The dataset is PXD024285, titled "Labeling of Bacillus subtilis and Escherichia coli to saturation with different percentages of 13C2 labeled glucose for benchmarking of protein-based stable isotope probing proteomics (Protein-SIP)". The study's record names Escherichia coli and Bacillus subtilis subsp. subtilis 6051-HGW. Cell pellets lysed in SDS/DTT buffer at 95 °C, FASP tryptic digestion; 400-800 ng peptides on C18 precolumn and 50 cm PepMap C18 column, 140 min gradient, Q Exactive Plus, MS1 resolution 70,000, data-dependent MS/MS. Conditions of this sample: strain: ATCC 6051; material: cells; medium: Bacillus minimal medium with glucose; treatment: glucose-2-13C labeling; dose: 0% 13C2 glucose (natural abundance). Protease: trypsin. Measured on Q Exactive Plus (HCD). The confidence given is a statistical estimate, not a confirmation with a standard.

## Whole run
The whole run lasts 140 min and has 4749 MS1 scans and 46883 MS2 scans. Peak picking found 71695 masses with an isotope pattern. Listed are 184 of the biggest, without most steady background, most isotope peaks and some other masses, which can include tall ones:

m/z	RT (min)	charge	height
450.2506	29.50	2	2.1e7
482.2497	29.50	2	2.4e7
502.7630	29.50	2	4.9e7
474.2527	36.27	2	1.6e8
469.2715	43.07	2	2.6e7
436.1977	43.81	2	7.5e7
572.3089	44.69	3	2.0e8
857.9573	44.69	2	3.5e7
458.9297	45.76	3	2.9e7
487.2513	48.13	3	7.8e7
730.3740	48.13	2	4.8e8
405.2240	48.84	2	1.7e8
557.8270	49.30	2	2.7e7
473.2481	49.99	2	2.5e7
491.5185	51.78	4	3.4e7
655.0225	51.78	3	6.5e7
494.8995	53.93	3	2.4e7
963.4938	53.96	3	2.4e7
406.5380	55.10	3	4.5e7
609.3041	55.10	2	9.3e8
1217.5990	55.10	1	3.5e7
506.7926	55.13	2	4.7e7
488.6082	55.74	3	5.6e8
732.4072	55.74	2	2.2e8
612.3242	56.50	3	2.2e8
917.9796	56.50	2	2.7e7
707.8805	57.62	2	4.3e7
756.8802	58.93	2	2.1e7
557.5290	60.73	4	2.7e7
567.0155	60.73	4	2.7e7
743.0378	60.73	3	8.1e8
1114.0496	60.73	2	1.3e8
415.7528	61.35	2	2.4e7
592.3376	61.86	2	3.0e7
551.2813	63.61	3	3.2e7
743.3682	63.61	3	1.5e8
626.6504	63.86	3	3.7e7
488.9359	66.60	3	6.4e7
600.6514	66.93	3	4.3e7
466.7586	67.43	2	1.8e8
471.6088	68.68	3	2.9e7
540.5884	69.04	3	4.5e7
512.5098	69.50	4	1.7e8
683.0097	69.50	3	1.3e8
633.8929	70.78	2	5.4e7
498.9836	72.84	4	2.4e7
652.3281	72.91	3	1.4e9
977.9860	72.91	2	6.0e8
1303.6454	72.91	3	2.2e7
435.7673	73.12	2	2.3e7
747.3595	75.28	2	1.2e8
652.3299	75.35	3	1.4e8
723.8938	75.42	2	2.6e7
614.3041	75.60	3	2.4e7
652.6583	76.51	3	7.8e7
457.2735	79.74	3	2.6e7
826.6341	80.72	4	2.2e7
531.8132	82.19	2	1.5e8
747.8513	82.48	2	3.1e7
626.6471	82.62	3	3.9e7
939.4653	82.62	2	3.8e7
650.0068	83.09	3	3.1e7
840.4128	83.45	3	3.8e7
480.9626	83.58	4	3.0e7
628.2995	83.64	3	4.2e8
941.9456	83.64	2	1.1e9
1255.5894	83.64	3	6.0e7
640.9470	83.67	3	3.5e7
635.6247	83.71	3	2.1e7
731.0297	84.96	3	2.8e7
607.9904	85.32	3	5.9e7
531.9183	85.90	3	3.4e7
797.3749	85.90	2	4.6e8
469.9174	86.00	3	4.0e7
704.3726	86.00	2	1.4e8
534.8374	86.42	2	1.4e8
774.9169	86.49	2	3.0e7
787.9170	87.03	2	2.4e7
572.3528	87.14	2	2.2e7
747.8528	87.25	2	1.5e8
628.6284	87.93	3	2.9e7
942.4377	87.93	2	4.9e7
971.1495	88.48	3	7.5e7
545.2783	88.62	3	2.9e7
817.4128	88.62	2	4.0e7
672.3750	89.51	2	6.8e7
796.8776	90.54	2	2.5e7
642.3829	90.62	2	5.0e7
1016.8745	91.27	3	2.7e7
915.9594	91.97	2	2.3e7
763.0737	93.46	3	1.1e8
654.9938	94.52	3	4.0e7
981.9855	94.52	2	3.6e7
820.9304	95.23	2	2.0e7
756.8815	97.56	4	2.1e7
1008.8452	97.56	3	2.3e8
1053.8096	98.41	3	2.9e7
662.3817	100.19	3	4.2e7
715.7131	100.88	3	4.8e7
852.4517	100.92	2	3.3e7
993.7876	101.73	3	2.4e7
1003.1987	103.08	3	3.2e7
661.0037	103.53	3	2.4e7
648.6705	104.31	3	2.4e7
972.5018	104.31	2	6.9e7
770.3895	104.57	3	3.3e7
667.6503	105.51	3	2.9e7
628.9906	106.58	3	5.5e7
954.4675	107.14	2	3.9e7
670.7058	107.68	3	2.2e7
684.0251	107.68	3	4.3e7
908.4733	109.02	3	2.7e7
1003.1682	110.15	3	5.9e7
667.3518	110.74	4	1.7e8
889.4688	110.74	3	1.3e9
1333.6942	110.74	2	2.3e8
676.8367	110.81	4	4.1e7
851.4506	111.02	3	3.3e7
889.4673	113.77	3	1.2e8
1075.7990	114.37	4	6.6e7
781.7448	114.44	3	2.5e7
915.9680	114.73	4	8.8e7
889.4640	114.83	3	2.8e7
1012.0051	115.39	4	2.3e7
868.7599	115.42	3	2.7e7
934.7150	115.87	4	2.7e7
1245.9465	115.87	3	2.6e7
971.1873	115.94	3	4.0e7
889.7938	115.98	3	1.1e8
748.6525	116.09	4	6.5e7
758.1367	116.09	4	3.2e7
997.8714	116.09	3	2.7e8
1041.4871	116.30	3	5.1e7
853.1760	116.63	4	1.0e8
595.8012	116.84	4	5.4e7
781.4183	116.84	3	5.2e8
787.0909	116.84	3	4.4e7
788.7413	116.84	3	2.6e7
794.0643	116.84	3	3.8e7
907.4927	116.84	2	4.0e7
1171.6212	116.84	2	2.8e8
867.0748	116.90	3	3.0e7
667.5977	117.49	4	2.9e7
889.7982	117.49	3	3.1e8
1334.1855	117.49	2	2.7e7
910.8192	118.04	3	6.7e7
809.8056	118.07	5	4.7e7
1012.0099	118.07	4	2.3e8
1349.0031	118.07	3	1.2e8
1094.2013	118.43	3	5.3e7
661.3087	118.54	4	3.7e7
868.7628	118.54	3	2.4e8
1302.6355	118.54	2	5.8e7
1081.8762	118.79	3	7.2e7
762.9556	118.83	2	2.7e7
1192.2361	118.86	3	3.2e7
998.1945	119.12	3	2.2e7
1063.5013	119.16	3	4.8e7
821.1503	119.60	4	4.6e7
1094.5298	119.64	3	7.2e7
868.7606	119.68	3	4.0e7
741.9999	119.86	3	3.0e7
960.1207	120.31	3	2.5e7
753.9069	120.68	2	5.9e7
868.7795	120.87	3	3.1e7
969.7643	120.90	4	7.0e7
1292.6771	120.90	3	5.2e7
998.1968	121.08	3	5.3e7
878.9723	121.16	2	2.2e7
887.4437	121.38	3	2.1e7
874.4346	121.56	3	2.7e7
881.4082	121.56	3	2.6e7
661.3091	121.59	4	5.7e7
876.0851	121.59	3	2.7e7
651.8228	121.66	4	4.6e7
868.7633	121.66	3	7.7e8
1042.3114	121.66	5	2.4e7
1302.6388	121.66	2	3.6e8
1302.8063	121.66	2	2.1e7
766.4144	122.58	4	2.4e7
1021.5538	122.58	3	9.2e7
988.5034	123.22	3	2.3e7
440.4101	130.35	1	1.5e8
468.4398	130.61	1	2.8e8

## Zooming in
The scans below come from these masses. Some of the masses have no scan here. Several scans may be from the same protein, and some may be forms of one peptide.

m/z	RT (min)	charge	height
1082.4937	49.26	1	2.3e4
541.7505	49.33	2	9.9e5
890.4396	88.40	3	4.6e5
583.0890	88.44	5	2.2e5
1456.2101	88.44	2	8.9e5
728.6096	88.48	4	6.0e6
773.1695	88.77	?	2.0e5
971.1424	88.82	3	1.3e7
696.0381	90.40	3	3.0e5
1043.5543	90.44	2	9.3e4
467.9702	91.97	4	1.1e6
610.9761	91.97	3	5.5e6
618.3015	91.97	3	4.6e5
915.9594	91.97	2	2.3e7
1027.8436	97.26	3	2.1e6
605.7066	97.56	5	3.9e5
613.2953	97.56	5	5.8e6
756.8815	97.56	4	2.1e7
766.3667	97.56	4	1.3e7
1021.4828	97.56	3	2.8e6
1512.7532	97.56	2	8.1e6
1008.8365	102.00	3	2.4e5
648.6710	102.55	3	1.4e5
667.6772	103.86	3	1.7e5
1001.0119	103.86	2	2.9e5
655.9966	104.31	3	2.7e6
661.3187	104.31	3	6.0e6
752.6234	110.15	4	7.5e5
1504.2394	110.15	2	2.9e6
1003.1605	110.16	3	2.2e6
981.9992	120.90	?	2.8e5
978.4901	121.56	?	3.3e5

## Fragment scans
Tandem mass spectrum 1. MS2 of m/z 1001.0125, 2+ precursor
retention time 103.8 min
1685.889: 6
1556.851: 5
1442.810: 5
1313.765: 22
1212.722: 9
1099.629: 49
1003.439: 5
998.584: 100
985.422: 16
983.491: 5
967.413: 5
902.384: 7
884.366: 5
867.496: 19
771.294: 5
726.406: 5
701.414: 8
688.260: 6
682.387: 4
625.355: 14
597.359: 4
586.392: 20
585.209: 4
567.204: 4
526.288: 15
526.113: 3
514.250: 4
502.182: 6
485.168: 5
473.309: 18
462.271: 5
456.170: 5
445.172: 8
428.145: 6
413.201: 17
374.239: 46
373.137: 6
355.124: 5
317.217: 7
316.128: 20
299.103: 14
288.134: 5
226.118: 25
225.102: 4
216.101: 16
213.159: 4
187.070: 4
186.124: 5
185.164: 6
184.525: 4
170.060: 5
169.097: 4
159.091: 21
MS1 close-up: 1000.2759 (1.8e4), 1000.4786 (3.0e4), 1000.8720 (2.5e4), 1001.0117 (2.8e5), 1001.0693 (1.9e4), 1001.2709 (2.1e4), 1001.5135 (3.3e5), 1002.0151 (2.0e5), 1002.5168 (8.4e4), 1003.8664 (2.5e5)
Best match: WEEGGETLTPSLDLVGK[+57.0215]I
Estimated confidence: 0.75
Peak labels: 159.091 W immonium; 185.164 internal-LV-CO; 187.070 internal-EG; 213.159 internal-LV; 288.134 a2; 316.128 b2; 317.217 y2; 373.137 internal-EEGG; 374.239 y3; 413.201 internal-PSLD; 445.172 b3; 473.309 y4; 526.288 internal-PSLDL; 586.392 y5; 625.355 internal-PSLDLV; 688.260 b6; 701.414 y6; 771.294 b7-H2O; 884.366 b8-H2O; 902.384 b8; 985.422 b9-H2O; 998.584 y9; 1003.439 b9; 1099.629 y10; 1212.722 y11; 1313.765 y12; 1442.810 y13; 1556.851 y15; 1685.889 y16

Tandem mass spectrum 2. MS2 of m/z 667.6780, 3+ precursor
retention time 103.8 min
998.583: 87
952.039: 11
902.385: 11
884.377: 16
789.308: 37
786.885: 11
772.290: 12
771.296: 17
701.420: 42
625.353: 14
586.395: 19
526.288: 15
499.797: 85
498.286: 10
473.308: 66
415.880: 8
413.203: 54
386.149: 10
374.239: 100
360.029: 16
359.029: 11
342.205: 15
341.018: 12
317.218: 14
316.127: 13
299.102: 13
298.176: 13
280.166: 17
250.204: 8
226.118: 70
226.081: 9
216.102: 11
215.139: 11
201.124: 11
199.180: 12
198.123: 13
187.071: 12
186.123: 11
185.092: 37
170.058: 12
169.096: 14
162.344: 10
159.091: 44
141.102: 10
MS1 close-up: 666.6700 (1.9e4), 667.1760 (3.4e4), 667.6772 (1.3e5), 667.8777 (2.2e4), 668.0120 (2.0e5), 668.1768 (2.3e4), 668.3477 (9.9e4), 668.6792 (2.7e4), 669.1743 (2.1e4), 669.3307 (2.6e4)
Best match: WEEGGETLTPSLDLVGK[+57.0215]I
Estimated confidence: 0.75
Peak labels: 159.091 W immonium; 185.092 internal-PS; 187.071 internal-EG; 201.124 internal-SL; 215.139 internal-TL; 280.166 internal-PSL-H2O; 298.176 internal-PSL; 316.127 b2; 317.218 y2; 342.205 y6-H2O 2+; 374.239 y3; 413.203 internal-PSLD; 473.308 y4; 499.797 y9 2+; 526.288 internal-PSLDL; 586.395 y5; 625.353 internal-PSLDLV; 701.420 y6; 771.296 b7-H2O; 789.308 b7; 884.377 b8-H2O; 902.385 b8; 998.583 y9

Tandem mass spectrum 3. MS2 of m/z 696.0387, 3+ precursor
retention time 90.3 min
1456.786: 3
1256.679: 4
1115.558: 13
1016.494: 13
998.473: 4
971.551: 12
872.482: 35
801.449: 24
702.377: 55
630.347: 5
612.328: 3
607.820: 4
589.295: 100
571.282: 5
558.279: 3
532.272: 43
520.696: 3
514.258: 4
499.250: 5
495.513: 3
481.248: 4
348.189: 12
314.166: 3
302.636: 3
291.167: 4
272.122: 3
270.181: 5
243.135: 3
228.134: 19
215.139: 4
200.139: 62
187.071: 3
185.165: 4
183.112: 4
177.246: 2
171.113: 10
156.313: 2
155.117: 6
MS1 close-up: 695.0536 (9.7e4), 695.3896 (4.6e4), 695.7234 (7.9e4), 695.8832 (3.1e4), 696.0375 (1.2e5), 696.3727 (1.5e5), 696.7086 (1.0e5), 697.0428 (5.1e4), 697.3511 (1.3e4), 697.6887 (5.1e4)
Best match: NISTTIAEGEVVAVIGPSGSGK
Estimated confidence: 0.99
Peak labels: 171.113 internal-VA; 187.071 internal-EG; 200.139 a2; 215.139 internal-TI; 228.134 b2; 270.181 internal-VVA; 291.167 y3; 348.189 y4; 499.250 b5-H2O; 514.258 y6-H2O; 532.272 y6; 571.282 y7-H2O; 589.295 y7; 612.328 b6-H2O; 630.347 b6; 702.377 y8; 801.449 y9; 872.482 y10; 971.551 y11; 998.473 b10-H2O; 1016.494 b10; 1115.558 b11; 1256.679 y14

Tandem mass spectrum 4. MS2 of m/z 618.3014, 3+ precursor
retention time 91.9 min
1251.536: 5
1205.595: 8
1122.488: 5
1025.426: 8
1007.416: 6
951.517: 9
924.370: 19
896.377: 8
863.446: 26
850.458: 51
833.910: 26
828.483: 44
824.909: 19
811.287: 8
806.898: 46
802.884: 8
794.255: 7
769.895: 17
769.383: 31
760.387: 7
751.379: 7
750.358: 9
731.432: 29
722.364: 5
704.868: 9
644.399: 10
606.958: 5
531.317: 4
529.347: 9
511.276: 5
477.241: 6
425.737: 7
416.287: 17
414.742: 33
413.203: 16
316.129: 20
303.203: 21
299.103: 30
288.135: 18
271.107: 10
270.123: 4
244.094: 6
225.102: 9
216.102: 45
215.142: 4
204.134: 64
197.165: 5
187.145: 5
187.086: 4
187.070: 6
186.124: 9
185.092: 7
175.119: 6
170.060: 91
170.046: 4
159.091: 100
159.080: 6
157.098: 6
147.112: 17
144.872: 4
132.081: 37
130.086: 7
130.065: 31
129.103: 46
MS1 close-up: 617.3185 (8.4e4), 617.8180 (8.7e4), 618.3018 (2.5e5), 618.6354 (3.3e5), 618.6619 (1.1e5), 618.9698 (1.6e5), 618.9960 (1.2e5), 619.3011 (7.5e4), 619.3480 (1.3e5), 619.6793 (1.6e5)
Best match: WEEGGETLTPSLDLVGK with a sodium ion in place of a proton (+21.982 Da); the site is not settled
Estimated confidence: 0.90
Peak labels: 129.103 y1-H2O; 130.086 y1-NH3; 147.112 y1; 157.098 internal-VG; 159.091 W immonium; 185.092 internal-PS; 186.124 y2-H2O; 187.070 internal-EG; 204.134 y2; 244.094 internal-EGG; 288.135 a2; 303.203 y3; 316.129 b2; 413.203 internal-PSLD; 414.742 y8 2+; 416.287 y4; 531.317 y5; 644.399 y6; 704.868 y14 2+; 731.432 y7; 760.387 y15-H2O 2+; 769.383 y15 2+; 811.287 b7; 824.909 y16-H2O 2+; 828.483 y8; 833.910 y16 2+; 896.377 a8; 924.370 b8; 1007.416 b9-H2O; 1025.426 b9

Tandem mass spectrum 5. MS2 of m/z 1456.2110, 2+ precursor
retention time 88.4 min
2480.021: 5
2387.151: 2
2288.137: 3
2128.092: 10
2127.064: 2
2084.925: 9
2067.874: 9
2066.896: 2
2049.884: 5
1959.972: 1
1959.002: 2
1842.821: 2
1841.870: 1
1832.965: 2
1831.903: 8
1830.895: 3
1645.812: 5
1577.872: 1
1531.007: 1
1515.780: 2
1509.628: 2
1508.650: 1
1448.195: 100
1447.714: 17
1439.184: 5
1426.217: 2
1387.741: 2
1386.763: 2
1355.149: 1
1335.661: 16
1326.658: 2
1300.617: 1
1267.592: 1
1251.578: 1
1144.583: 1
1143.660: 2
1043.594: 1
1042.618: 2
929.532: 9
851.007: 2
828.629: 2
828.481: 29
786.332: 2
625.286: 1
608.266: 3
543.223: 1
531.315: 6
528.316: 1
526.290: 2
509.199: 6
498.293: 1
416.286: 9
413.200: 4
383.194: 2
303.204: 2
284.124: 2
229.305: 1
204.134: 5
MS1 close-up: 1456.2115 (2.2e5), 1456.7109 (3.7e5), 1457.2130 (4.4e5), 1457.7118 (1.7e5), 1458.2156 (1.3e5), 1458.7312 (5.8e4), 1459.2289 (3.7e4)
Relative to scan 4, the neutral mass is about 1058.53 Da heavier. Shared peaks include scan 4's y2, y3, y4, y5 and y8.
Best match: QNPGEVC[+57.0215]PAKWEEGGETLTPSLDLVGK
Estimated confidence: 0.99
Peak labels: 204.134 y2; 284.124 internal-PGE; 303.204 y3; 383.194 internal-PGEV; 413.200 internal-PSLD; 416.286 y4; 509.199 b5-NH3; 526.290 internal-PSLDL; 531.315 y5; 543.223 internal-PGEVC[+57.0215]; 608.266 b6-NH3; 625.286 b6; 828.481 y8; 929.532 y9; 1042.618 y10; 1143.660 y11; 1267.592 b11; 1326.658 y25-NH3 2+; 1386.763 y14; 1447.714 precursor-NH3 2+; 1508.650 b13-NH3; 1515.780 y15; 1830.895 y17; 1959.002 y18; 2066.896 b19-NH3; 2127.064 y20

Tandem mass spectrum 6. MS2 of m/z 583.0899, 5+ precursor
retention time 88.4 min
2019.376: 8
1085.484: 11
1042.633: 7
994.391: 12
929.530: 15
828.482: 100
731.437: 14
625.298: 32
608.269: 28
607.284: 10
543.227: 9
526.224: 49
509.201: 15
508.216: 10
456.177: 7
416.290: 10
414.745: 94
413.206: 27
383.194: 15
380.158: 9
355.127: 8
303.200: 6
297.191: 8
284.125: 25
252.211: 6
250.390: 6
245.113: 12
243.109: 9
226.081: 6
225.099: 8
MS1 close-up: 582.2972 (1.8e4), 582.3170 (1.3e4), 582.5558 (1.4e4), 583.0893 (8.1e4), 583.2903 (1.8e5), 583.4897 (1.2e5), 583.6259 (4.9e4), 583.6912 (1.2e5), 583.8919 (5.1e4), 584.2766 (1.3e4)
Same neutral mass as scan 5, in a different charge state and at about the same time. Recurring here: scan 5's b6, y3, y4, y8, y9 and y10.
Best match: QNPGEVC[+57.0215]PAKWEEGGETLTPSLDLVGK
Estimated confidence: 0.90
Peak labels: 225.099 b2-H2O; 226.081 b2-NH3; 243.109 b2; 284.125 internal-PGE; 297.191 internal-PAK; 303.200 y3; 380.158 b4-NH3; 383.194 internal-PGEV; 413.206 internal-PSLD; 414.745 y8 2+; 416.290 y4; 508.216 b5-H2O; 509.201 b5-NH3; 526.224 b5; 543.227 internal-PGEVC[+57.0215]; 607.284 b6-H2O; 608.269 b6-NH3; 625.298 b6; 731.437 y7; 828.482 y8; 929.530 y9; 1042.633 y10

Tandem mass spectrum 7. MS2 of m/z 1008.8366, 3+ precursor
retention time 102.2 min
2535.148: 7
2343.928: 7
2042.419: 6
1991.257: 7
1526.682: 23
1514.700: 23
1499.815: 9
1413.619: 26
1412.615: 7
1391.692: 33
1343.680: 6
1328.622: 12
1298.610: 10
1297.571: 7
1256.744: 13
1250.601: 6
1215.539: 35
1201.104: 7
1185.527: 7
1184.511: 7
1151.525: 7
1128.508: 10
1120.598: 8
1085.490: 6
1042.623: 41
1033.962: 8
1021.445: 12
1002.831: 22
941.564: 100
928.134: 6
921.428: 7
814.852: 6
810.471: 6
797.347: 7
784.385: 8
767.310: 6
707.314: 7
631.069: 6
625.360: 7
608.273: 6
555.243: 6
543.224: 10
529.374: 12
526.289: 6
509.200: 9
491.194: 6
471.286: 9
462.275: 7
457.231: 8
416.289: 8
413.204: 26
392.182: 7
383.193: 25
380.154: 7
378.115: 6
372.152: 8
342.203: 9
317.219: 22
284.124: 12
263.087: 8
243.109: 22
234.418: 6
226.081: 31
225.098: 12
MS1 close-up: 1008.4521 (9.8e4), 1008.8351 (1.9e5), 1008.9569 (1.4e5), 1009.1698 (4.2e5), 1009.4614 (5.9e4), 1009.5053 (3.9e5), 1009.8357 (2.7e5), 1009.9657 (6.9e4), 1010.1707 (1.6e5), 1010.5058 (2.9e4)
Compared with scan 6, this peptide measures about 113.07 Da heavier. Shared peaks include that scan's b2. Shifted by that mass, divided by the ion's charge: scan 6's y4 to 529.374 (y5 here), y8 to 941.564 (y9 here), y8 2+ to 471.286 (y9 2+ here), y9 to 1042.623 (y10 here).
Best match: QNPGEVC[+57.0215]PAKWEEGGETLTPSLDLVGKI
Estimated confidence: 0.90
Peak labels: 225.098 b2-H2O; 226.081 b2-NH3; 243.109 b2; 284.124 internal-PGE; 317.219 y3; 342.203 internal-LDL; 380.154 b4-NH3; 383.193 internal-PGEV; 413.204 internal-PSLD; 416.289 y4; 462.275 y9-H2O 2+; 471.286 y9 2+; 509.200 b5-NH3; 526.289 internal-PSLDL; 529.374 y5; 543.224 internal-PGEVC[+57.0215]; 608.273 b6-NH3; 625.360 internal-PSLDLV; 767.310 b7-H2O; 928.134 y26 3+; 941.564 y9; 1002.831 precursor-H2O 3+; 1033.962 b19-NH3 2+; 1042.623 y10; 1120.598 y21 2+; 1256.744 y12; 1391.692 y26 2+; 1499.815 y15

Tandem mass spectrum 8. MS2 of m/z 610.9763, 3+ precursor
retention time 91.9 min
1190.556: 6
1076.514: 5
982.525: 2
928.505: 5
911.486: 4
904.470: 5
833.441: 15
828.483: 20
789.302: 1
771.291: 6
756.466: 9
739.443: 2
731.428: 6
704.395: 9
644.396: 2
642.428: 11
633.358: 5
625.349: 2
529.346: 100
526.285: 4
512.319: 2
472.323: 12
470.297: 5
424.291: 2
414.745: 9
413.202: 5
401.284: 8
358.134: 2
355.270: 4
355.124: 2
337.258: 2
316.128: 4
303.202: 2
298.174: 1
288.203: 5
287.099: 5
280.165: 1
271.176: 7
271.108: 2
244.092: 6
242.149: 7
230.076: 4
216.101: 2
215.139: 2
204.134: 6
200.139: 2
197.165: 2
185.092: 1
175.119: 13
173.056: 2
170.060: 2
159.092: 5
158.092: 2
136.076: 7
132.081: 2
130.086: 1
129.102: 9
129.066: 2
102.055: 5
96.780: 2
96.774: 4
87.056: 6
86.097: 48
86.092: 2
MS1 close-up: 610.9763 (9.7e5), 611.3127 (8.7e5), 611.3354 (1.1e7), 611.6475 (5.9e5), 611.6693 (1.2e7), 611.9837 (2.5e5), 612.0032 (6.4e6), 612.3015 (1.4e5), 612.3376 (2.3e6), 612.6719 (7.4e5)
Relative to scan 4, this peptide measures about 21.98 Da lighter. Recurring here: that scan's b2, y2, y3, y6, y7, y8 and y8 2+. Shifted by that mass: scan 4's b7 to 789.302.
Best match: WEEGGETLTPSLDLVGK
Estimated confidence: 0.90
Peak labels: 86.097 L/I immonium; 102.055 E immonium; 129.102 y1-H2O; 130.086 y1-NH3; 159.092 W immonium; 204.134 y2; 244.092 internal-EGG; 280.165 internal-PSL-H2O; 298.174 internal-PSL; 303.202 y3; 316.128 b2; 413.202 internal-PSLD; 414.745 y8 2+; 526.285 internal-PSLDL; 644.396 y6; 731.428 y7; 771.291 b7-H2O; 789.302 b7; 828.483 y8
Probably mixed in: KLLDYAEAGDNIGALLR/3 at m/z 611.34, with 175.119 y1; 288.203 y2; 355.270 b3; 401.284 y3; 470.297 b4; 472.323 y4; 529.346 y5; 633.358 b5; 642.428 y6; 704.395 b6; 756.466 y7; 833.441 b7; 904.470 b8

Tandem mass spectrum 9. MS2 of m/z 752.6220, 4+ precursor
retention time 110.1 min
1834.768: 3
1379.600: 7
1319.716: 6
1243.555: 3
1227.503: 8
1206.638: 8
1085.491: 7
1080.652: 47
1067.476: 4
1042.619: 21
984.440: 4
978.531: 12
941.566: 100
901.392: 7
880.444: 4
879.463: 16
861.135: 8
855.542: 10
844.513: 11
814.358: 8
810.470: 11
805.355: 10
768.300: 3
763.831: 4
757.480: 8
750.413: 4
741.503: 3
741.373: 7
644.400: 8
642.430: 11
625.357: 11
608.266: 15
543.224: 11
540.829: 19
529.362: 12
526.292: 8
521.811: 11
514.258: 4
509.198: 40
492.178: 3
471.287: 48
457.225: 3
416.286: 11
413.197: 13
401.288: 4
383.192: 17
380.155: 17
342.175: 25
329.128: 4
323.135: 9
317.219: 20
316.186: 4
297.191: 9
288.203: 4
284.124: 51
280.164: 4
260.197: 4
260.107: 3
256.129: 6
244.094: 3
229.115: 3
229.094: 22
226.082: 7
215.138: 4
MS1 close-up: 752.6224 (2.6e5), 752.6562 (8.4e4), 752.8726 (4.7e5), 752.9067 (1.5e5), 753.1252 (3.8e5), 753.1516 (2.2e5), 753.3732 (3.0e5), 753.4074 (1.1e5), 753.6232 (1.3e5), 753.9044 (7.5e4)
Compared with scan 7, this peptide measures about 17.03 Da lighter. Shared peaks include that scan's y3, y4, y9, y9 2+ and y10. Shifted by that mass: that scan's b2 to 226.082.
Best match: [-17.0265]-QNPGEVC[+57.0215]PAKWEEGGETLTPSLDLVGKI
Estimated confidence: 0.99
Peak labels: 215.138 internal-TL; 226.082 b2; 244.094 internal-EGG; 260.107 internal-VC[+57.0215]; 260.197 y2; 284.124 internal-PGE; 297.191 internal-PAK; 316.186 internal-TLT; 317.219 y3; 323.135 b3; 329.128 internal-C[+57.0215]PA; 380.155 b4; 383.192 internal-PGEV; 416.286 y4; 457.225 internal-C[+57.0215]PAK; 471.287 y9 2+; 492.178 b5-NH3; 509.198 b5; 521.811 y10 2+; 543.224 internal-PGEVC[+57.0215]; 608.266 b6; 625.357 internal-PSLDLV; 644.400 y6; 750.413 y15 2+; 757.480 y7; 768.300 b7; 844.513 y8; 879.463 y17 2+; 941.566 y9; 1042.619 y10; 1379.600 b12; 1834.768 b17-H2O
Probably mixed in: NNILSQASQAM[+15.9949]LAQANQQPQNVLQLLR/4 at m/z 752.65, with 229.094 b2; 288.203 y2; 342.175 b3; 401.288 y3; 642.430 y5; 741.503 y6; 855.542 y7; 1080.652 y9

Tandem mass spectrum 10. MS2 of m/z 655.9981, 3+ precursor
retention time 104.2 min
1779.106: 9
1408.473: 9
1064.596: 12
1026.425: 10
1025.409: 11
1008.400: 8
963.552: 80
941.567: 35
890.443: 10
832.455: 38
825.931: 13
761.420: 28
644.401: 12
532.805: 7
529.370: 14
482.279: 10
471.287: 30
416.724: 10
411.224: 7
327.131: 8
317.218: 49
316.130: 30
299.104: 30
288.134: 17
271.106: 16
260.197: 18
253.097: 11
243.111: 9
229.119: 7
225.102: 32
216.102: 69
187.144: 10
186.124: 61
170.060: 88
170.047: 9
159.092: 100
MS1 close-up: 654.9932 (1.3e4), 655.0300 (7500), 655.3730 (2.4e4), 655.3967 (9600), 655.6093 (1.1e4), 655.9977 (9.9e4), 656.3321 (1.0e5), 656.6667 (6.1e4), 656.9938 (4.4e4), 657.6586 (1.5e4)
Best match: no peptide assigned

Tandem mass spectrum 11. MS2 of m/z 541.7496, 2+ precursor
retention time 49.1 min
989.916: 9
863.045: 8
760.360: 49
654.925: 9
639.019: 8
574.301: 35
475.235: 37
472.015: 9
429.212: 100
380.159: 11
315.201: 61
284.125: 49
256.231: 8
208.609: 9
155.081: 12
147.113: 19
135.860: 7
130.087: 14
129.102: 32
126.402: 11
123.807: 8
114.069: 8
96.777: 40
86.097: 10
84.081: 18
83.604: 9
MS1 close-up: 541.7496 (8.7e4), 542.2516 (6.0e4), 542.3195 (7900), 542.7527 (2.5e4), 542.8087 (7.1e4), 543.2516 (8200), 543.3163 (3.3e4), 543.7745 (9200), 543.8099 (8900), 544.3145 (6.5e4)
Best match: [-17.0265]-QNPGEVC[+57.0215]PAK
Estimated confidence: 0.99
Peak labels: 84.081 K-NH3 immonium; 129.102 y1-H2O; 130.087 y1-NH3; 147.113 y1; 155.081 internal-PG; 284.125 internal-PGE; 315.201 y3; 380.159 b4; 429.212 y8 2+; 475.235 y4; 574.301 y5; 760.360 y7

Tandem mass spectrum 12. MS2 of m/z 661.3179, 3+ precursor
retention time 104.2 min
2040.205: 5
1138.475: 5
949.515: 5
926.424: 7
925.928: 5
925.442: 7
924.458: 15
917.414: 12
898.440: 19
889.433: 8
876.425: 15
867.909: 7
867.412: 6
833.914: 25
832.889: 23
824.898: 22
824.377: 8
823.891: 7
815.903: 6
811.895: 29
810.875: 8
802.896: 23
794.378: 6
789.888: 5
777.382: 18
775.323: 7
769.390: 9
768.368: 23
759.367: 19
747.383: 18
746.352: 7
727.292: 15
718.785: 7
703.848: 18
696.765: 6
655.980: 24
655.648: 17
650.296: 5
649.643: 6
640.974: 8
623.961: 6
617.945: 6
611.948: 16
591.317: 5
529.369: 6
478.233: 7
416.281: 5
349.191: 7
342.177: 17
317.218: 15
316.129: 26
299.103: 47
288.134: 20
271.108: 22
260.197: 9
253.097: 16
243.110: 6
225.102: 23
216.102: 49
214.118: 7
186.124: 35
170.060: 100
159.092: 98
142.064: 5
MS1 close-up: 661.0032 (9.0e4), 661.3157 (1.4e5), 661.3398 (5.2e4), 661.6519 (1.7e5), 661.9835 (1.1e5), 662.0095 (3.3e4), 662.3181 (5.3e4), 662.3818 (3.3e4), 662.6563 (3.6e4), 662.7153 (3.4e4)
Best match: WEEGGETLTPSLDLVGKI, carrying a calcium ion in place of two protons (+37.947 Da) at an undetermined site
Estimated confidence: 0.40
Peak labels: 159.092 W immonium; 260.197 y2; 288.134 a2; 316.129 b2; 317.218 y3; 529.369 y5; 655.648 precursor-NH3 3+; 655.980 precursor-NH3 3+ M+1; 769.390 y15 2+; 833.914 y16 2+; 889.433 y17-H2O 2+; 898.440 y17 2+; 917.414 b17-NH3 2+; 925.928 b17 2+; 926.424 b17 2+ M+1

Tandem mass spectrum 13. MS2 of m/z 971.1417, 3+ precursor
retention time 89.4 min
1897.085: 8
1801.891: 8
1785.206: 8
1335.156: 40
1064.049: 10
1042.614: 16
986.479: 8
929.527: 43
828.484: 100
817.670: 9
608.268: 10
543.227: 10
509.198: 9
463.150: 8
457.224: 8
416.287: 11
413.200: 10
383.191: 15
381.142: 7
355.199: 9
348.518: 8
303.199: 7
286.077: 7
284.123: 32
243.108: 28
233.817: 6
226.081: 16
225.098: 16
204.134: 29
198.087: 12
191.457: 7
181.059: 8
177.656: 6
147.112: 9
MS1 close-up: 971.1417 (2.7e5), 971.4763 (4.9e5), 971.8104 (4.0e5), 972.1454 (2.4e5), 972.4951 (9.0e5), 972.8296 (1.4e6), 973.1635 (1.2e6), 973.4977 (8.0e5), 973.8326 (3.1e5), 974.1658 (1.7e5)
Same neutral mass as scan 5, at another charge. The peaks in common include that scan's y2, y3, y4, y8, y9 and y10.
Best match: QNPGEVC[+57.0215]PAKWEEGGETLTPSLDLVGK
Estimated confidence: 0.90
Peak labels: 147.112 y1; 204.134 y2; 225.098 b2-H2O; 226.081 b2-NH3; 243.108 b2; 284.123 internal-PGE; 303.199 y3; 383.191 internal-PGEV; 413.200 internal-PSLD; 416.287 y4; 457.224 internal-C[+57.0215]PAK; 509.198 b5-NH3; 608.268 b6-NH3; 828.484 y8; 929.527 y9; 1042.614 y10; 1064.049 y20 2+; 1335.156 y25 2+

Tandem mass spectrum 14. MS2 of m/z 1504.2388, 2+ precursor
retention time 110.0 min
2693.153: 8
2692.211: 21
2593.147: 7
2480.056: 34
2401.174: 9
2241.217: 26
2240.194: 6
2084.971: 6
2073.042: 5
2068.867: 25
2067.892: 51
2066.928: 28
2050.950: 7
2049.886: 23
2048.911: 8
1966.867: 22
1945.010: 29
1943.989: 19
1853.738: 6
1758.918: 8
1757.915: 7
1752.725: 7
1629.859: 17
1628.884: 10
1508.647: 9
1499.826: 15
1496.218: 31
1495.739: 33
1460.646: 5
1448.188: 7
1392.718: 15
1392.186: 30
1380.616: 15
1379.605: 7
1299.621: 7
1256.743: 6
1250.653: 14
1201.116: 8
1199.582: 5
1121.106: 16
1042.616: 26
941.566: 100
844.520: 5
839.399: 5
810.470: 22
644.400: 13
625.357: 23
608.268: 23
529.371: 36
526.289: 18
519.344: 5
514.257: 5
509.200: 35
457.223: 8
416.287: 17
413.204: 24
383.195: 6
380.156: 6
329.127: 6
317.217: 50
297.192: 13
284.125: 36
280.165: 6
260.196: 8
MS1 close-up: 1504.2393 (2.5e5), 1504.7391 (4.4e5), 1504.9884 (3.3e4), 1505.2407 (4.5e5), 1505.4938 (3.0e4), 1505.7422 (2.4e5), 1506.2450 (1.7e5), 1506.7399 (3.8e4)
The same neutral mass as scan 9, at another charge and at about the same time. Shared peaks include scan 9's b12, y2, y3, y4, y6, y8, y9 and y10.
Best match: [-17.0265]-QNPGEVC[+57.0215]PAKWEEGGETLTPSLDLVGKI
Estimated confidence: 0.99
Peak labels: 260.196 y2; 284.125 internal-PGE; 297.192 internal-PAK; 317.217 y3; 329.127 internal-C[+57.0215]PA; 380.156 b4; 383.195 internal-PGEV; 413.204 internal-PSLD; 416.287 y4; 457.223 internal-C[+57.0215]PAK; 509.200 b5; 526.289 internal-PSLDL; 529.371 y5; 608.268 b6; 625.357 internal-PSLDLV; 644.400 y6; 844.520 y8; 941.566 y9; 1042.616 y10; 1256.743 y12; 1379.605 b12; 1495.739 precursor-NH3 2+; 1499.826 y15; 1508.647 b13; 1628.884 y16; 1757.915 y17; 1758.918 y17 M+1; 1943.989 y18; 2048.911 b19-H2O; 2049.886 b19-NH3; 2066.928 b19; 2240.194 y21

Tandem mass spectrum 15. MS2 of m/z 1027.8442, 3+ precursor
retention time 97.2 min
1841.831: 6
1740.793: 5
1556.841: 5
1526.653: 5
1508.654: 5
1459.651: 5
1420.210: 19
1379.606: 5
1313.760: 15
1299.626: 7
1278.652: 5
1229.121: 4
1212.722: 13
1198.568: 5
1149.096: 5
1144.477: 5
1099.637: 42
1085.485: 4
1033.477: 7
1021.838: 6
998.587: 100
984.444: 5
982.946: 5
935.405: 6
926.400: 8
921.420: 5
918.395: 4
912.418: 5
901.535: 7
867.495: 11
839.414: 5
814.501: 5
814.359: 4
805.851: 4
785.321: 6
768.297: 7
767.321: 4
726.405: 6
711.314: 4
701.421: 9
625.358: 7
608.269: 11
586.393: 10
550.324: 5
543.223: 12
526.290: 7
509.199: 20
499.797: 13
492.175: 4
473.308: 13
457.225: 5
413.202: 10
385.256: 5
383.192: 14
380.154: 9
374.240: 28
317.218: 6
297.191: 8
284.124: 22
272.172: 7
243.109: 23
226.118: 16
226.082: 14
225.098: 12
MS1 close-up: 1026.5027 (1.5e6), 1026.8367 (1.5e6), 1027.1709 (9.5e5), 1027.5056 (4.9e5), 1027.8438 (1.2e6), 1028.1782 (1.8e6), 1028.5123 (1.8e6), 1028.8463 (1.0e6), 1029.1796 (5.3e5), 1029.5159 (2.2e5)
Relative to scan 7, the neutral mass is about 57.02 Da heavier. Shared peaks include scan 7's b2. Moved by the same mass, divided by the ion's charge: scan 7's y3 to 374.240, y4 to 473.308, y5 to 586.393, y9 to 998.587, y9 2+ to 499.797.
Best match: QNPGEVC[+57.0215]PAKWEEGGETLTPSLDLVGK[+57.0215]I
Estimated confidence: 0.75
Peak labels: 225.098 b2-H2O; 226.082 b2-NH3; 243.109 b2; 284.124 internal-PGE; 297.191 internal-PAK; 317.218 y2; 374.240 y3; 380.154 b4-NH3; 383.192 internal-PGEV; 413.202 internal-PSLD; 457.225 internal-C[+57.0215]PAK; 473.308 y4; 499.797 y9 2+; 509.199 b5-NH3; 526.290 internal-PSLDL; 543.223 internal-PGEVC[+57.0215]; 550.324 y10 2+; 586.393 y5; 608.269 b6-NH3; 625.358 internal-PSLDLV; 701.421 y6; 767.321 b7-H2O; 768.297 b7-NH3; 785.321 b7; 814.501 y7; 901.535 y8; 926.400 b17-H2O 2+; 935.405 b17 2+; 982.946 b18-H2O 2+; 998.587 y9; 1021.838 precursor-H2O 3+; 1033.477 b19-H2O 2+; 1099.637 y10; 1149.096 y21 2+; 1212.722 y11; 1229.121 y22 2+; 1278.652 y23 2+; 1313.760 y12; 1379.606 b12-NH3; 1420.210 y26 2+; 1508.654 b13-NH3; 1556.841 y15

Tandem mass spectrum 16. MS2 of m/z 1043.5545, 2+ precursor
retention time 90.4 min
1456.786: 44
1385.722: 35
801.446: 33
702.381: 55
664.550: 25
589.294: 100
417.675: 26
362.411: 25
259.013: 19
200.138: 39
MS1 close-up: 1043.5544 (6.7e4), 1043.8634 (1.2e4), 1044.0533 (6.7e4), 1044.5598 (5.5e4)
The same neutral mass as scan 3, at another charge and at about the same time. The peaks in common include scan 3's y7, y8 and y9.
Best match: NISTTIAEGEVVAVIGPSGSGK
Estimated confidence: 0.60
Peak labels: 200.138 a2; 589.294 y7; 702.381 y8; 801.446 y9; 1385.722 y15; 1456.786 y16

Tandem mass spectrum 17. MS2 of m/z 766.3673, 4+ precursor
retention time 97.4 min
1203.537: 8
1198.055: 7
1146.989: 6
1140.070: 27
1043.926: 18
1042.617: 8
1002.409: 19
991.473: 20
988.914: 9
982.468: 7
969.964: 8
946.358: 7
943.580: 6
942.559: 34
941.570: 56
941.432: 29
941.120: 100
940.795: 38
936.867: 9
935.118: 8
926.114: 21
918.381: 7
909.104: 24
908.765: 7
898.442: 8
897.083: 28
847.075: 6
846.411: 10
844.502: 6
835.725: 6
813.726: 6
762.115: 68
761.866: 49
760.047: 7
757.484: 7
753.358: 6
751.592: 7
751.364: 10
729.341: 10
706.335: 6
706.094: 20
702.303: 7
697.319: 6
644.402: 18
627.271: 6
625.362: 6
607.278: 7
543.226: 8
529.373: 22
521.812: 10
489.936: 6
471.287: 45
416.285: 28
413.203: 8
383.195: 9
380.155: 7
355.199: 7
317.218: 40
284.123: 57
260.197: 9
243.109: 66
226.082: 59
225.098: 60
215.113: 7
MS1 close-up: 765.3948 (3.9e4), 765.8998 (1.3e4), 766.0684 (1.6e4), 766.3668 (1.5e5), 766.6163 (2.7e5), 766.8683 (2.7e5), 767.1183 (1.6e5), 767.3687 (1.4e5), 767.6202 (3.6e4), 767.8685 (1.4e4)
Against scan 7, this peptide measures about 37.95 Da heavier. The peaks in common include that scan's b2, y3, y4, y5, y9, y9 2+ and y10. Shifted by that mass, divided by the ion's charge: that scan's y26 3+ to 940.795.
Best match: QNPGEVC[+57.0215]PAKWEEGGETLTPSLDLVGKI and a calcium ion in place of two protons (+37.947 Da), position not fixed by the fragments
Estimated confidence: 0.90
Peak labels: 215.113 a2; 225.098 b2-H2O; 226.082 b2-NH3; 243.109 b2; 260.197 y2; 284.123 internal-PGE; 317.218 y3; 380.155 b4-NH3; 383.195 internal-PGEV; 413.203 internal-PSLD; 416.285 y4; 471.287 y9 2+; 521.812 y10 2+; 529.373 y5; 543.226 internal-PGEVC[+57.0215]; 607.278 b6-H2O; 644.402 y6; 757.484 y7; 760.047 y21 3+; 761.866 precursor-H2O 4+; 762.115 precursor-NH3 4+; 844.502 y8; 846.411 y23 3+; 898.442 y17 2+; 940.795 y26 3+; 941.570 y9; 982.468 y18-H2O 2+; 991.473 y18 2+; 1002.409 b18-NH3 2+; 1042.617 y10

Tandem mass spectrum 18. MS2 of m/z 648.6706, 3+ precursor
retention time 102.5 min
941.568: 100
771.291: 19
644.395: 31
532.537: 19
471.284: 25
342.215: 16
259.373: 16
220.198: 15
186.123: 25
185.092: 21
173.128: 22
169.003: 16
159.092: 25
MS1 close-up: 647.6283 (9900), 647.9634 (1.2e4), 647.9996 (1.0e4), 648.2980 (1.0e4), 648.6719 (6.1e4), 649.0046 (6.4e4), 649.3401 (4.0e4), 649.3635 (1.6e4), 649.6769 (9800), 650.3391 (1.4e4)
Relative to scan 9, the neutral mass is about 1063.47 Da lighter. The peaks in common include that scan's y6, y9 and y9 2+.
Best match: WEEGGETLTPSLDLVGKI
Estimated confidence: 0.60
Peak labels: 159.092 W immonium; 185.092 internal-PS; 186.123 internal-GK; 471.284 y9 2+; 644.395 y6; 771.291 b7-H2O; 941.568 y9

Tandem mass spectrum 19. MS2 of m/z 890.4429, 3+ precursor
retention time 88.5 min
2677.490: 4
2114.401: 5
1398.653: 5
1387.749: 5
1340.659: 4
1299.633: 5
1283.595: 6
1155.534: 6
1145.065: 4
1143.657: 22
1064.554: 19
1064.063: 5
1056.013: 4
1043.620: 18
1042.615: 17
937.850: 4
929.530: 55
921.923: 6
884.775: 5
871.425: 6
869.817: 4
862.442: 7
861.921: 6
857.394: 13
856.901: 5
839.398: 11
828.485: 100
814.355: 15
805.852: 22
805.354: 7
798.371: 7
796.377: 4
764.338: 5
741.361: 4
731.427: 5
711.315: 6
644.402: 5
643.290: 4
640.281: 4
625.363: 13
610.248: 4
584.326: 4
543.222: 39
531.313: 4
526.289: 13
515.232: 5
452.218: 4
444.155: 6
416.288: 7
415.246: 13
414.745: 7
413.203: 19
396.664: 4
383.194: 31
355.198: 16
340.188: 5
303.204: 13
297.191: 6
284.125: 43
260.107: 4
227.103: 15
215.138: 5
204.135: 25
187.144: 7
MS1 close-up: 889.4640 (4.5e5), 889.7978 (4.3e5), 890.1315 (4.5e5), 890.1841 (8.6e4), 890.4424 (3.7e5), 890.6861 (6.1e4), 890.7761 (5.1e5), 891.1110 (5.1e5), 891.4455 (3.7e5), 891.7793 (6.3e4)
Against scan 13, the neutral mass is about 242.10 Da lighter. Recurring here: scan 13's y2, y3, y4, y8, y9, y10 and y20 2+.
Best match: PGEVC[+57.0215]PAKWEEGGETLTPSLDLVGK
Estimated confidence: 0.99
Peak labels: 187.144 internal-TL-CO; 204.135 y2; 215.138 internal-TL; 260.107 internal-VC[+57.0215]; 284.125 b3; 297.191 internal-PAK; 303.204 y3; 355.198 a4; 383.194 b4; 413.203 internal-PSLD; 414.745 y8 2+; 416.288 y4; 515.232 a5; 526.289 internal-PSLDL; 531.313 y5; 543.222 b5; 640.281 b6; 644.402 y6; 711.315 b7; 731.427 y7; 741.361 internal-PAKWEE; 805.354 b15-H2O 2+; 805.852 b15-NH3 2+; 814.355 b15 2+; 828.485 y8; 839.398 b8; 884.775 precursor-NH3 3+; 929.530 y9; 1042.615 y10; 1043.620 y10 M+1; 1064.063 y20 2+; 1143.657 y11

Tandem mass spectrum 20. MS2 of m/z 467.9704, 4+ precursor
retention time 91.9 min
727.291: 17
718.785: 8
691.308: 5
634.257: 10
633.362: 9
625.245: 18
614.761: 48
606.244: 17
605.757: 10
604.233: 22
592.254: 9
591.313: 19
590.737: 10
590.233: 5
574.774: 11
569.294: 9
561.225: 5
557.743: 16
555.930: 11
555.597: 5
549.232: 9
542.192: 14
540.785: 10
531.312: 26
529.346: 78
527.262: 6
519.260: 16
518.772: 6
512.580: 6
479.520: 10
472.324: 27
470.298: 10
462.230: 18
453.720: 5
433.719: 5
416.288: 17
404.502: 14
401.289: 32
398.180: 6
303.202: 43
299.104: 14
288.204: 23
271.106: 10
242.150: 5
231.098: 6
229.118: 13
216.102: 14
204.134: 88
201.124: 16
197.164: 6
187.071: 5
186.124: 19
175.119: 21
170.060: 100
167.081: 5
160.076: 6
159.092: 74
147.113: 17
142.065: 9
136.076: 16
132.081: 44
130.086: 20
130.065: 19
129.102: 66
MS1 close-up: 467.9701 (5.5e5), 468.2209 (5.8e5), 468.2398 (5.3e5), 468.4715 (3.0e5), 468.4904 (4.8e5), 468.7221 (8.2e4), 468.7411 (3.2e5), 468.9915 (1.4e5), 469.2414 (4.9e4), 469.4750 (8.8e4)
Best match: WEEGGETLTPSLDLVGK with a calcium ion in place of two protons (+37.947 Da) (unlocalised)
Estimated confidence: 0.40
Peak labels: 129.102 y1-H2O; 130.086 y1-NH3; 147.113 y1; 159.092 W immonium; 186.124 y2-H2O; 204.134 y2; 303.202 y3; 416.288 y4; 433.719 y8 2+; 540.785 y10 2+; 591.313 y11 2+

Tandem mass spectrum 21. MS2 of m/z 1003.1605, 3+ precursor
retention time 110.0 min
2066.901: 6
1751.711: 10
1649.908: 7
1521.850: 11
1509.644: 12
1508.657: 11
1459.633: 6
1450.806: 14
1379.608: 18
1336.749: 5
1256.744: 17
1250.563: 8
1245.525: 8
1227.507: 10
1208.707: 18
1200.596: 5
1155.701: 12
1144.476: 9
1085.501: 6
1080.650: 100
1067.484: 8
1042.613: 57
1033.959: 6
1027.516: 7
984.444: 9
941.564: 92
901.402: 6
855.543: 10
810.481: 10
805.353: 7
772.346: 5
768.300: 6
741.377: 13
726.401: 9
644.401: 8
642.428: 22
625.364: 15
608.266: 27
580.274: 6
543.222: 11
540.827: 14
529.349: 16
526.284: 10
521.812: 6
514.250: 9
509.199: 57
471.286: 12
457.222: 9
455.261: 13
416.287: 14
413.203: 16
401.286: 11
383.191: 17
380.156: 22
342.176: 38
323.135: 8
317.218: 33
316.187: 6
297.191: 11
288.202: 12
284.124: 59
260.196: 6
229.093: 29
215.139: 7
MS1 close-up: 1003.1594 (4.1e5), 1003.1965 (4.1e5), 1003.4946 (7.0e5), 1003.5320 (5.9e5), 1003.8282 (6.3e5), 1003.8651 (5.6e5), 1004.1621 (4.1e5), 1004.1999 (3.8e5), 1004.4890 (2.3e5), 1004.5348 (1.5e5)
Same neutral mass as scan 9, at another charge and at about the same time. Shared peaks include scan 9's y2, y3, y4, y6, y9, y9 2+, y10 and y10 2+.
Best match: [-17.0265]-QNPGEVC[+57.0215]PAKWEEGGETLTPSLDLVGKI
Estimated confidence: 0.99
Peak labels: 215.139 internal-TL; 260.196 y2; 284.124 internal-PGE; 297.191 internal-PAK; 316.187 internal-TLT; 317.218 y3; 323.135 b3; 380.156 b4; 383.191 internal-PGEV; 413.203 internal-PSLD; 416.287 y4; 457.222 internal-C[+57.0215]PAK; 471.286 y9 2+; 509.199 b5; 521.812 y10 2+; 526.284 internal-PSLDL; 543.222 internal-PGEVC[+57.0215]; 580.274 a6; 608.266 b6; 644.401 y6; 768.300 b7; 941.564 y9; 1033.959 b19 2+; 1042.613 y10; 1155.701 y11; 1200.596 y22 2+; 1250.563 b11; 1256.744 y12; 1379.608 b12; 1508.657 b13; 1751.711 b16; 2066.901 b19
Probably mixed in: NNILSQASQAM[+15.9949]LAQANQQPQNVLQLLR/3 at m/z 1003.20, with 229.093 b2; 288.202 y2; 342.176 b3; 401.286 y3; 455.261 b4; 642.428 y5; 855.543 y7; 1027.516 b10; 1080.650 y9; 1208.707 y10; 1450.806 y12; 1521.850 y13; 1649.908 y14

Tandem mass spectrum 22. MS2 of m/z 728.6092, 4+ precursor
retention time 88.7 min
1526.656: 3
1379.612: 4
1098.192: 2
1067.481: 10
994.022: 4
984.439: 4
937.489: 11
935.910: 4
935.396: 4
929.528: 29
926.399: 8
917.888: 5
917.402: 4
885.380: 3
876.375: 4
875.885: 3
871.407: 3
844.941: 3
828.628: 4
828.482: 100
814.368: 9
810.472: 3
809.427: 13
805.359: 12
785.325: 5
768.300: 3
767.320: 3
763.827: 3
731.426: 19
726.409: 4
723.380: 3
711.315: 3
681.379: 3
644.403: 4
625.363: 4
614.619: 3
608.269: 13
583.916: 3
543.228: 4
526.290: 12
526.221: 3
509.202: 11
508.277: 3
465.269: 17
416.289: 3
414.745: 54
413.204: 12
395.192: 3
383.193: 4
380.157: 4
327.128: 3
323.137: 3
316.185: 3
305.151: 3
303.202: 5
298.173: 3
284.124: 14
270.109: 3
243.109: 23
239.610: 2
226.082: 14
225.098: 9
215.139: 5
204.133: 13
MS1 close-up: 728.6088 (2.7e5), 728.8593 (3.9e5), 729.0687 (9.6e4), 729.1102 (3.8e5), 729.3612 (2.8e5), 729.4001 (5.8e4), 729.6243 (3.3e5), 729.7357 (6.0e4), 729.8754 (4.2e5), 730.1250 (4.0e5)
Same neutral mass as scan 5, at another charge and at about the same time. Shared peaks include that scan's y2, y3, y4, y8 and y9.
Best match: QNPGEVC[+57.0215]PAKWEEGGETLTPSLDLVGK
Estimated confidence: 0.90
Peak labels: 204.133 y2; 215.139 internal-TL; 225.098 b2-H2O; 226.082 b2-NH3; 243.109 b2; 284.124 internal-PGE; 303.202 y3; 316.185 internal-TLT; 323.137 b3-NH3; 380.157 b4-NH3; 383.193 internal-PGEV; 413.204 internal-PSLD; 414.745 y8 2+; 416.289 y4; 465.269 y9 2+; 509.202 b5-NH3; 526.221 b5; 526.290 internal-PSLDL; 608.269 b6-NH3; 644.403 y6; 731.426 y7; 767.320 b7-H2O; 768.300 b7-NH3; 785.325 b7; 810.472 y8-H2O; 828.482 y8; 875.885 b16-H2O 2+; 876.375 b16-NH3 2+; 926.399 b17-H2O 2+; 929.528 y9; 935.396 b17 2+; 1379.612 b12-NH3

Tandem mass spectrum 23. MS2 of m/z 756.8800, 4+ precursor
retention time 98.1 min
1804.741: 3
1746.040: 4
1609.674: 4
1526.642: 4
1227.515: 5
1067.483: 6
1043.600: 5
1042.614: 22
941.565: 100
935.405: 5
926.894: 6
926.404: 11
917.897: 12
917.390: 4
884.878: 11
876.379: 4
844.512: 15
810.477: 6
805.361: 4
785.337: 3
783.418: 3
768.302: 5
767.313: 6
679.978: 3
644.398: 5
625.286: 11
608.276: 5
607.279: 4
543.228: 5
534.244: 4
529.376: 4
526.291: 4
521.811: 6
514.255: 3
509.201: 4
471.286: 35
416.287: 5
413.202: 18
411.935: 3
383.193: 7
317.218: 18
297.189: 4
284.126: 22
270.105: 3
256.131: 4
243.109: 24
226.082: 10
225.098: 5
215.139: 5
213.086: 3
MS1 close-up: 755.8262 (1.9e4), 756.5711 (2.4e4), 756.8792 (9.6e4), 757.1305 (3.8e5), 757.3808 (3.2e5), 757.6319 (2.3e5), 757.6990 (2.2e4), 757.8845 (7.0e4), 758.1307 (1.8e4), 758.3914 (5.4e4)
Same neutral mass as scan 7, at another charge, but 4 min earlier. The peaks in common include scan 7's b2, y3, y4, y5, y9, y9 2+ and y10.
Best match: QNPGEVC[+57.0215]PAKWEEGGETLTPSLDLVGKI
Estimated confidence: 0.90
Peak labels: 215.139 internal-TL; 225.098 b2-H2O; 226.082 b2-NH3; 243.109 b2; 284.126 internal-PGE; 297.189 internal-PAK; 317.218 y3; 383.193 internal-PGEV; 413.202 internal-PSLD; 416.287 y4; 471.286 y9 2+; 509.201 b5-NH3; 521.811 y10 2+; 526.291 internal-PSLDL; 529.376 y5; 607.279 b6-H2O; 644.398 y6; 767.313 b7-H2O; 768.302 b7-NH3; 844.512 y8; 884.878 b16 2+; 926.404 b17-H2O 2+; 926.894 b17-NH3 2+; 935.405 b17 2+; 941.565 y9; 1042.614 y10

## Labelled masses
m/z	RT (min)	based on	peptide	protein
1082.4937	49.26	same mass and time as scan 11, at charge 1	[-17.0265]-QNPGEVC[+57.0215]PAK	ahpC
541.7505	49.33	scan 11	[-17.0265]-QNPGEVC[+57.0215]PAK	ahpC
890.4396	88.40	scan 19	PGEVC[+57.0215]PAKWEEGGETLTPSLDLVGK	ahpC
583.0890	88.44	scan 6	QNPGEVC[+57.0215]PAKWEEGGETLTPSLDLVGK	ahpC
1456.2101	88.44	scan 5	QNPGEVC[+57.0215]PAKWEEGGETLTPSLDLVGK	ahpC
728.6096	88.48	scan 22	QNPGEVC[+57.0215]PAKWEEGGETLTPSLDLVGK	ahpC
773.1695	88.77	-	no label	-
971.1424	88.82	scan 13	QNPGEVC[+57.0215]PAKWEEGGETLTPSLDLVGK	ahpC
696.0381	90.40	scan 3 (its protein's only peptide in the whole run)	NISTTIAEGEVVAVIGPSGSGK	Glutamine transport ATP-binding protein GlnQ (A0AAP1EC39) (rests on one peptide)
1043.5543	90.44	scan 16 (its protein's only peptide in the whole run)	NISTTIAEGEVVAVIGPSGSGK (uncertain)	Glutamine transport ATP-binding protein GlnQ (A0AAP1EC39), if the peptide is right (rests on one peptide)
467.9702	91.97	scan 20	WEEGGETLTPSLDLVGK, carrying a calcium ion in place of two protons (+37.947 Da) at an undetermined site (only a guess)	ahpC, if the peptide is right
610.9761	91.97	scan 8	WEEGGETLTPSLDLVGK	ahpC
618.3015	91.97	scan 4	WEEGGETLTPSLDLVGK with a sodium ion in place of a proton (+21.982 Da); the site is not settled	ahpC
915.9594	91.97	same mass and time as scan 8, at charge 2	WEEGGETLTPSLDLVGK	ahpC
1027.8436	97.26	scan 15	QNPGEVC[+57.0215]PAKWEEGGETLTPSLDLVGK[+57.0215]I (uncertain)	ahpC, if the peptide is right
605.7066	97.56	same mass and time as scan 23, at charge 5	QNPGEVC[+57.0215]PAKWEEGGETLTPSLDLVGKI	ahpC
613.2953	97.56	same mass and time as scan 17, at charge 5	QNPGEVC[+57.0215]PAKWEEGGETLTPSLDLVGKI + a calcium ion in place of two protons (+37.947 Da) (site open)	ahpC
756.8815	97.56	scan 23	QNPGEVC[+57.0215]PAKWEEGGETLTPSLDLVGKI	ahpC
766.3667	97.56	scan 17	QNPGEVC[+57.0215]PAKWEEGGETLTPSLDLVGKI with a calcium ion in place of two protons (+37.947 Da); the site is not settled	ahpC
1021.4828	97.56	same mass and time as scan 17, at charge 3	QNPGEVC[+57.0215]PAKWEEGGETLTPSLDLVGKI with a calcium ion in place of two protons (+37.947 Da) (unlocalised)	ahpC
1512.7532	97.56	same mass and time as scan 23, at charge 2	QNPGEVC[+57.0215]PAKWEEGGETLTPSLDLVGKI	ahpC
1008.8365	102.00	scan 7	QNPGEVC[+57.0215]PAKWEEGGETLTPSLDLVGKI	ahpC
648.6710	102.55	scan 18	WEEGGETLTPSLDLVGKI (uncertain)	ahpC, if the peptide is right
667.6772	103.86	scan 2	WEEGGETLTPSLDLVGK[+57.0215]I (uncertain)	ahpC, if the peptide is right
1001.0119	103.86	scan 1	WEEGGETLTPSLDLVGK[+57.0215]I (uncertain)	ahpC, if the peptide is right
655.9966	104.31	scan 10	no label	-
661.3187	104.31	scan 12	WEEGGETLTPSLDLVGKI + a calcium ion in place of two protons (+37.947 Da) (site open) (only a guess)	ahpC, if the peptide is right
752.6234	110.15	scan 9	[-17.0265]-QNPGEVC[+57.0215]PAKWEEGGETLTPSLDLVGKI	ahpC
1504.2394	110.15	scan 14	[-17.0265]-QNPGEVC[+57.0215]PAKWEEGGETLTPSLDLVGKI	ahpC
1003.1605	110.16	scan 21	[-17.0265]-QNPGEVC[+57.0215]PAKWEEGGETLTPSLDLVGKI	ahpC
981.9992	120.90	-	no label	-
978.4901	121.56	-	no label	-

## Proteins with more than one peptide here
- Scans 4, 5, 6, 7, 8, 9, 11, 13, 14, 17, 19, 21, 22 and 23: 5 peptides of Alkyl hydroperoxide reductase C (ahpC, P80239). These scans cover residues 160-187 of its 187 residues. Scans 1, 2, 12, 15, 18 and 20 may belong here too.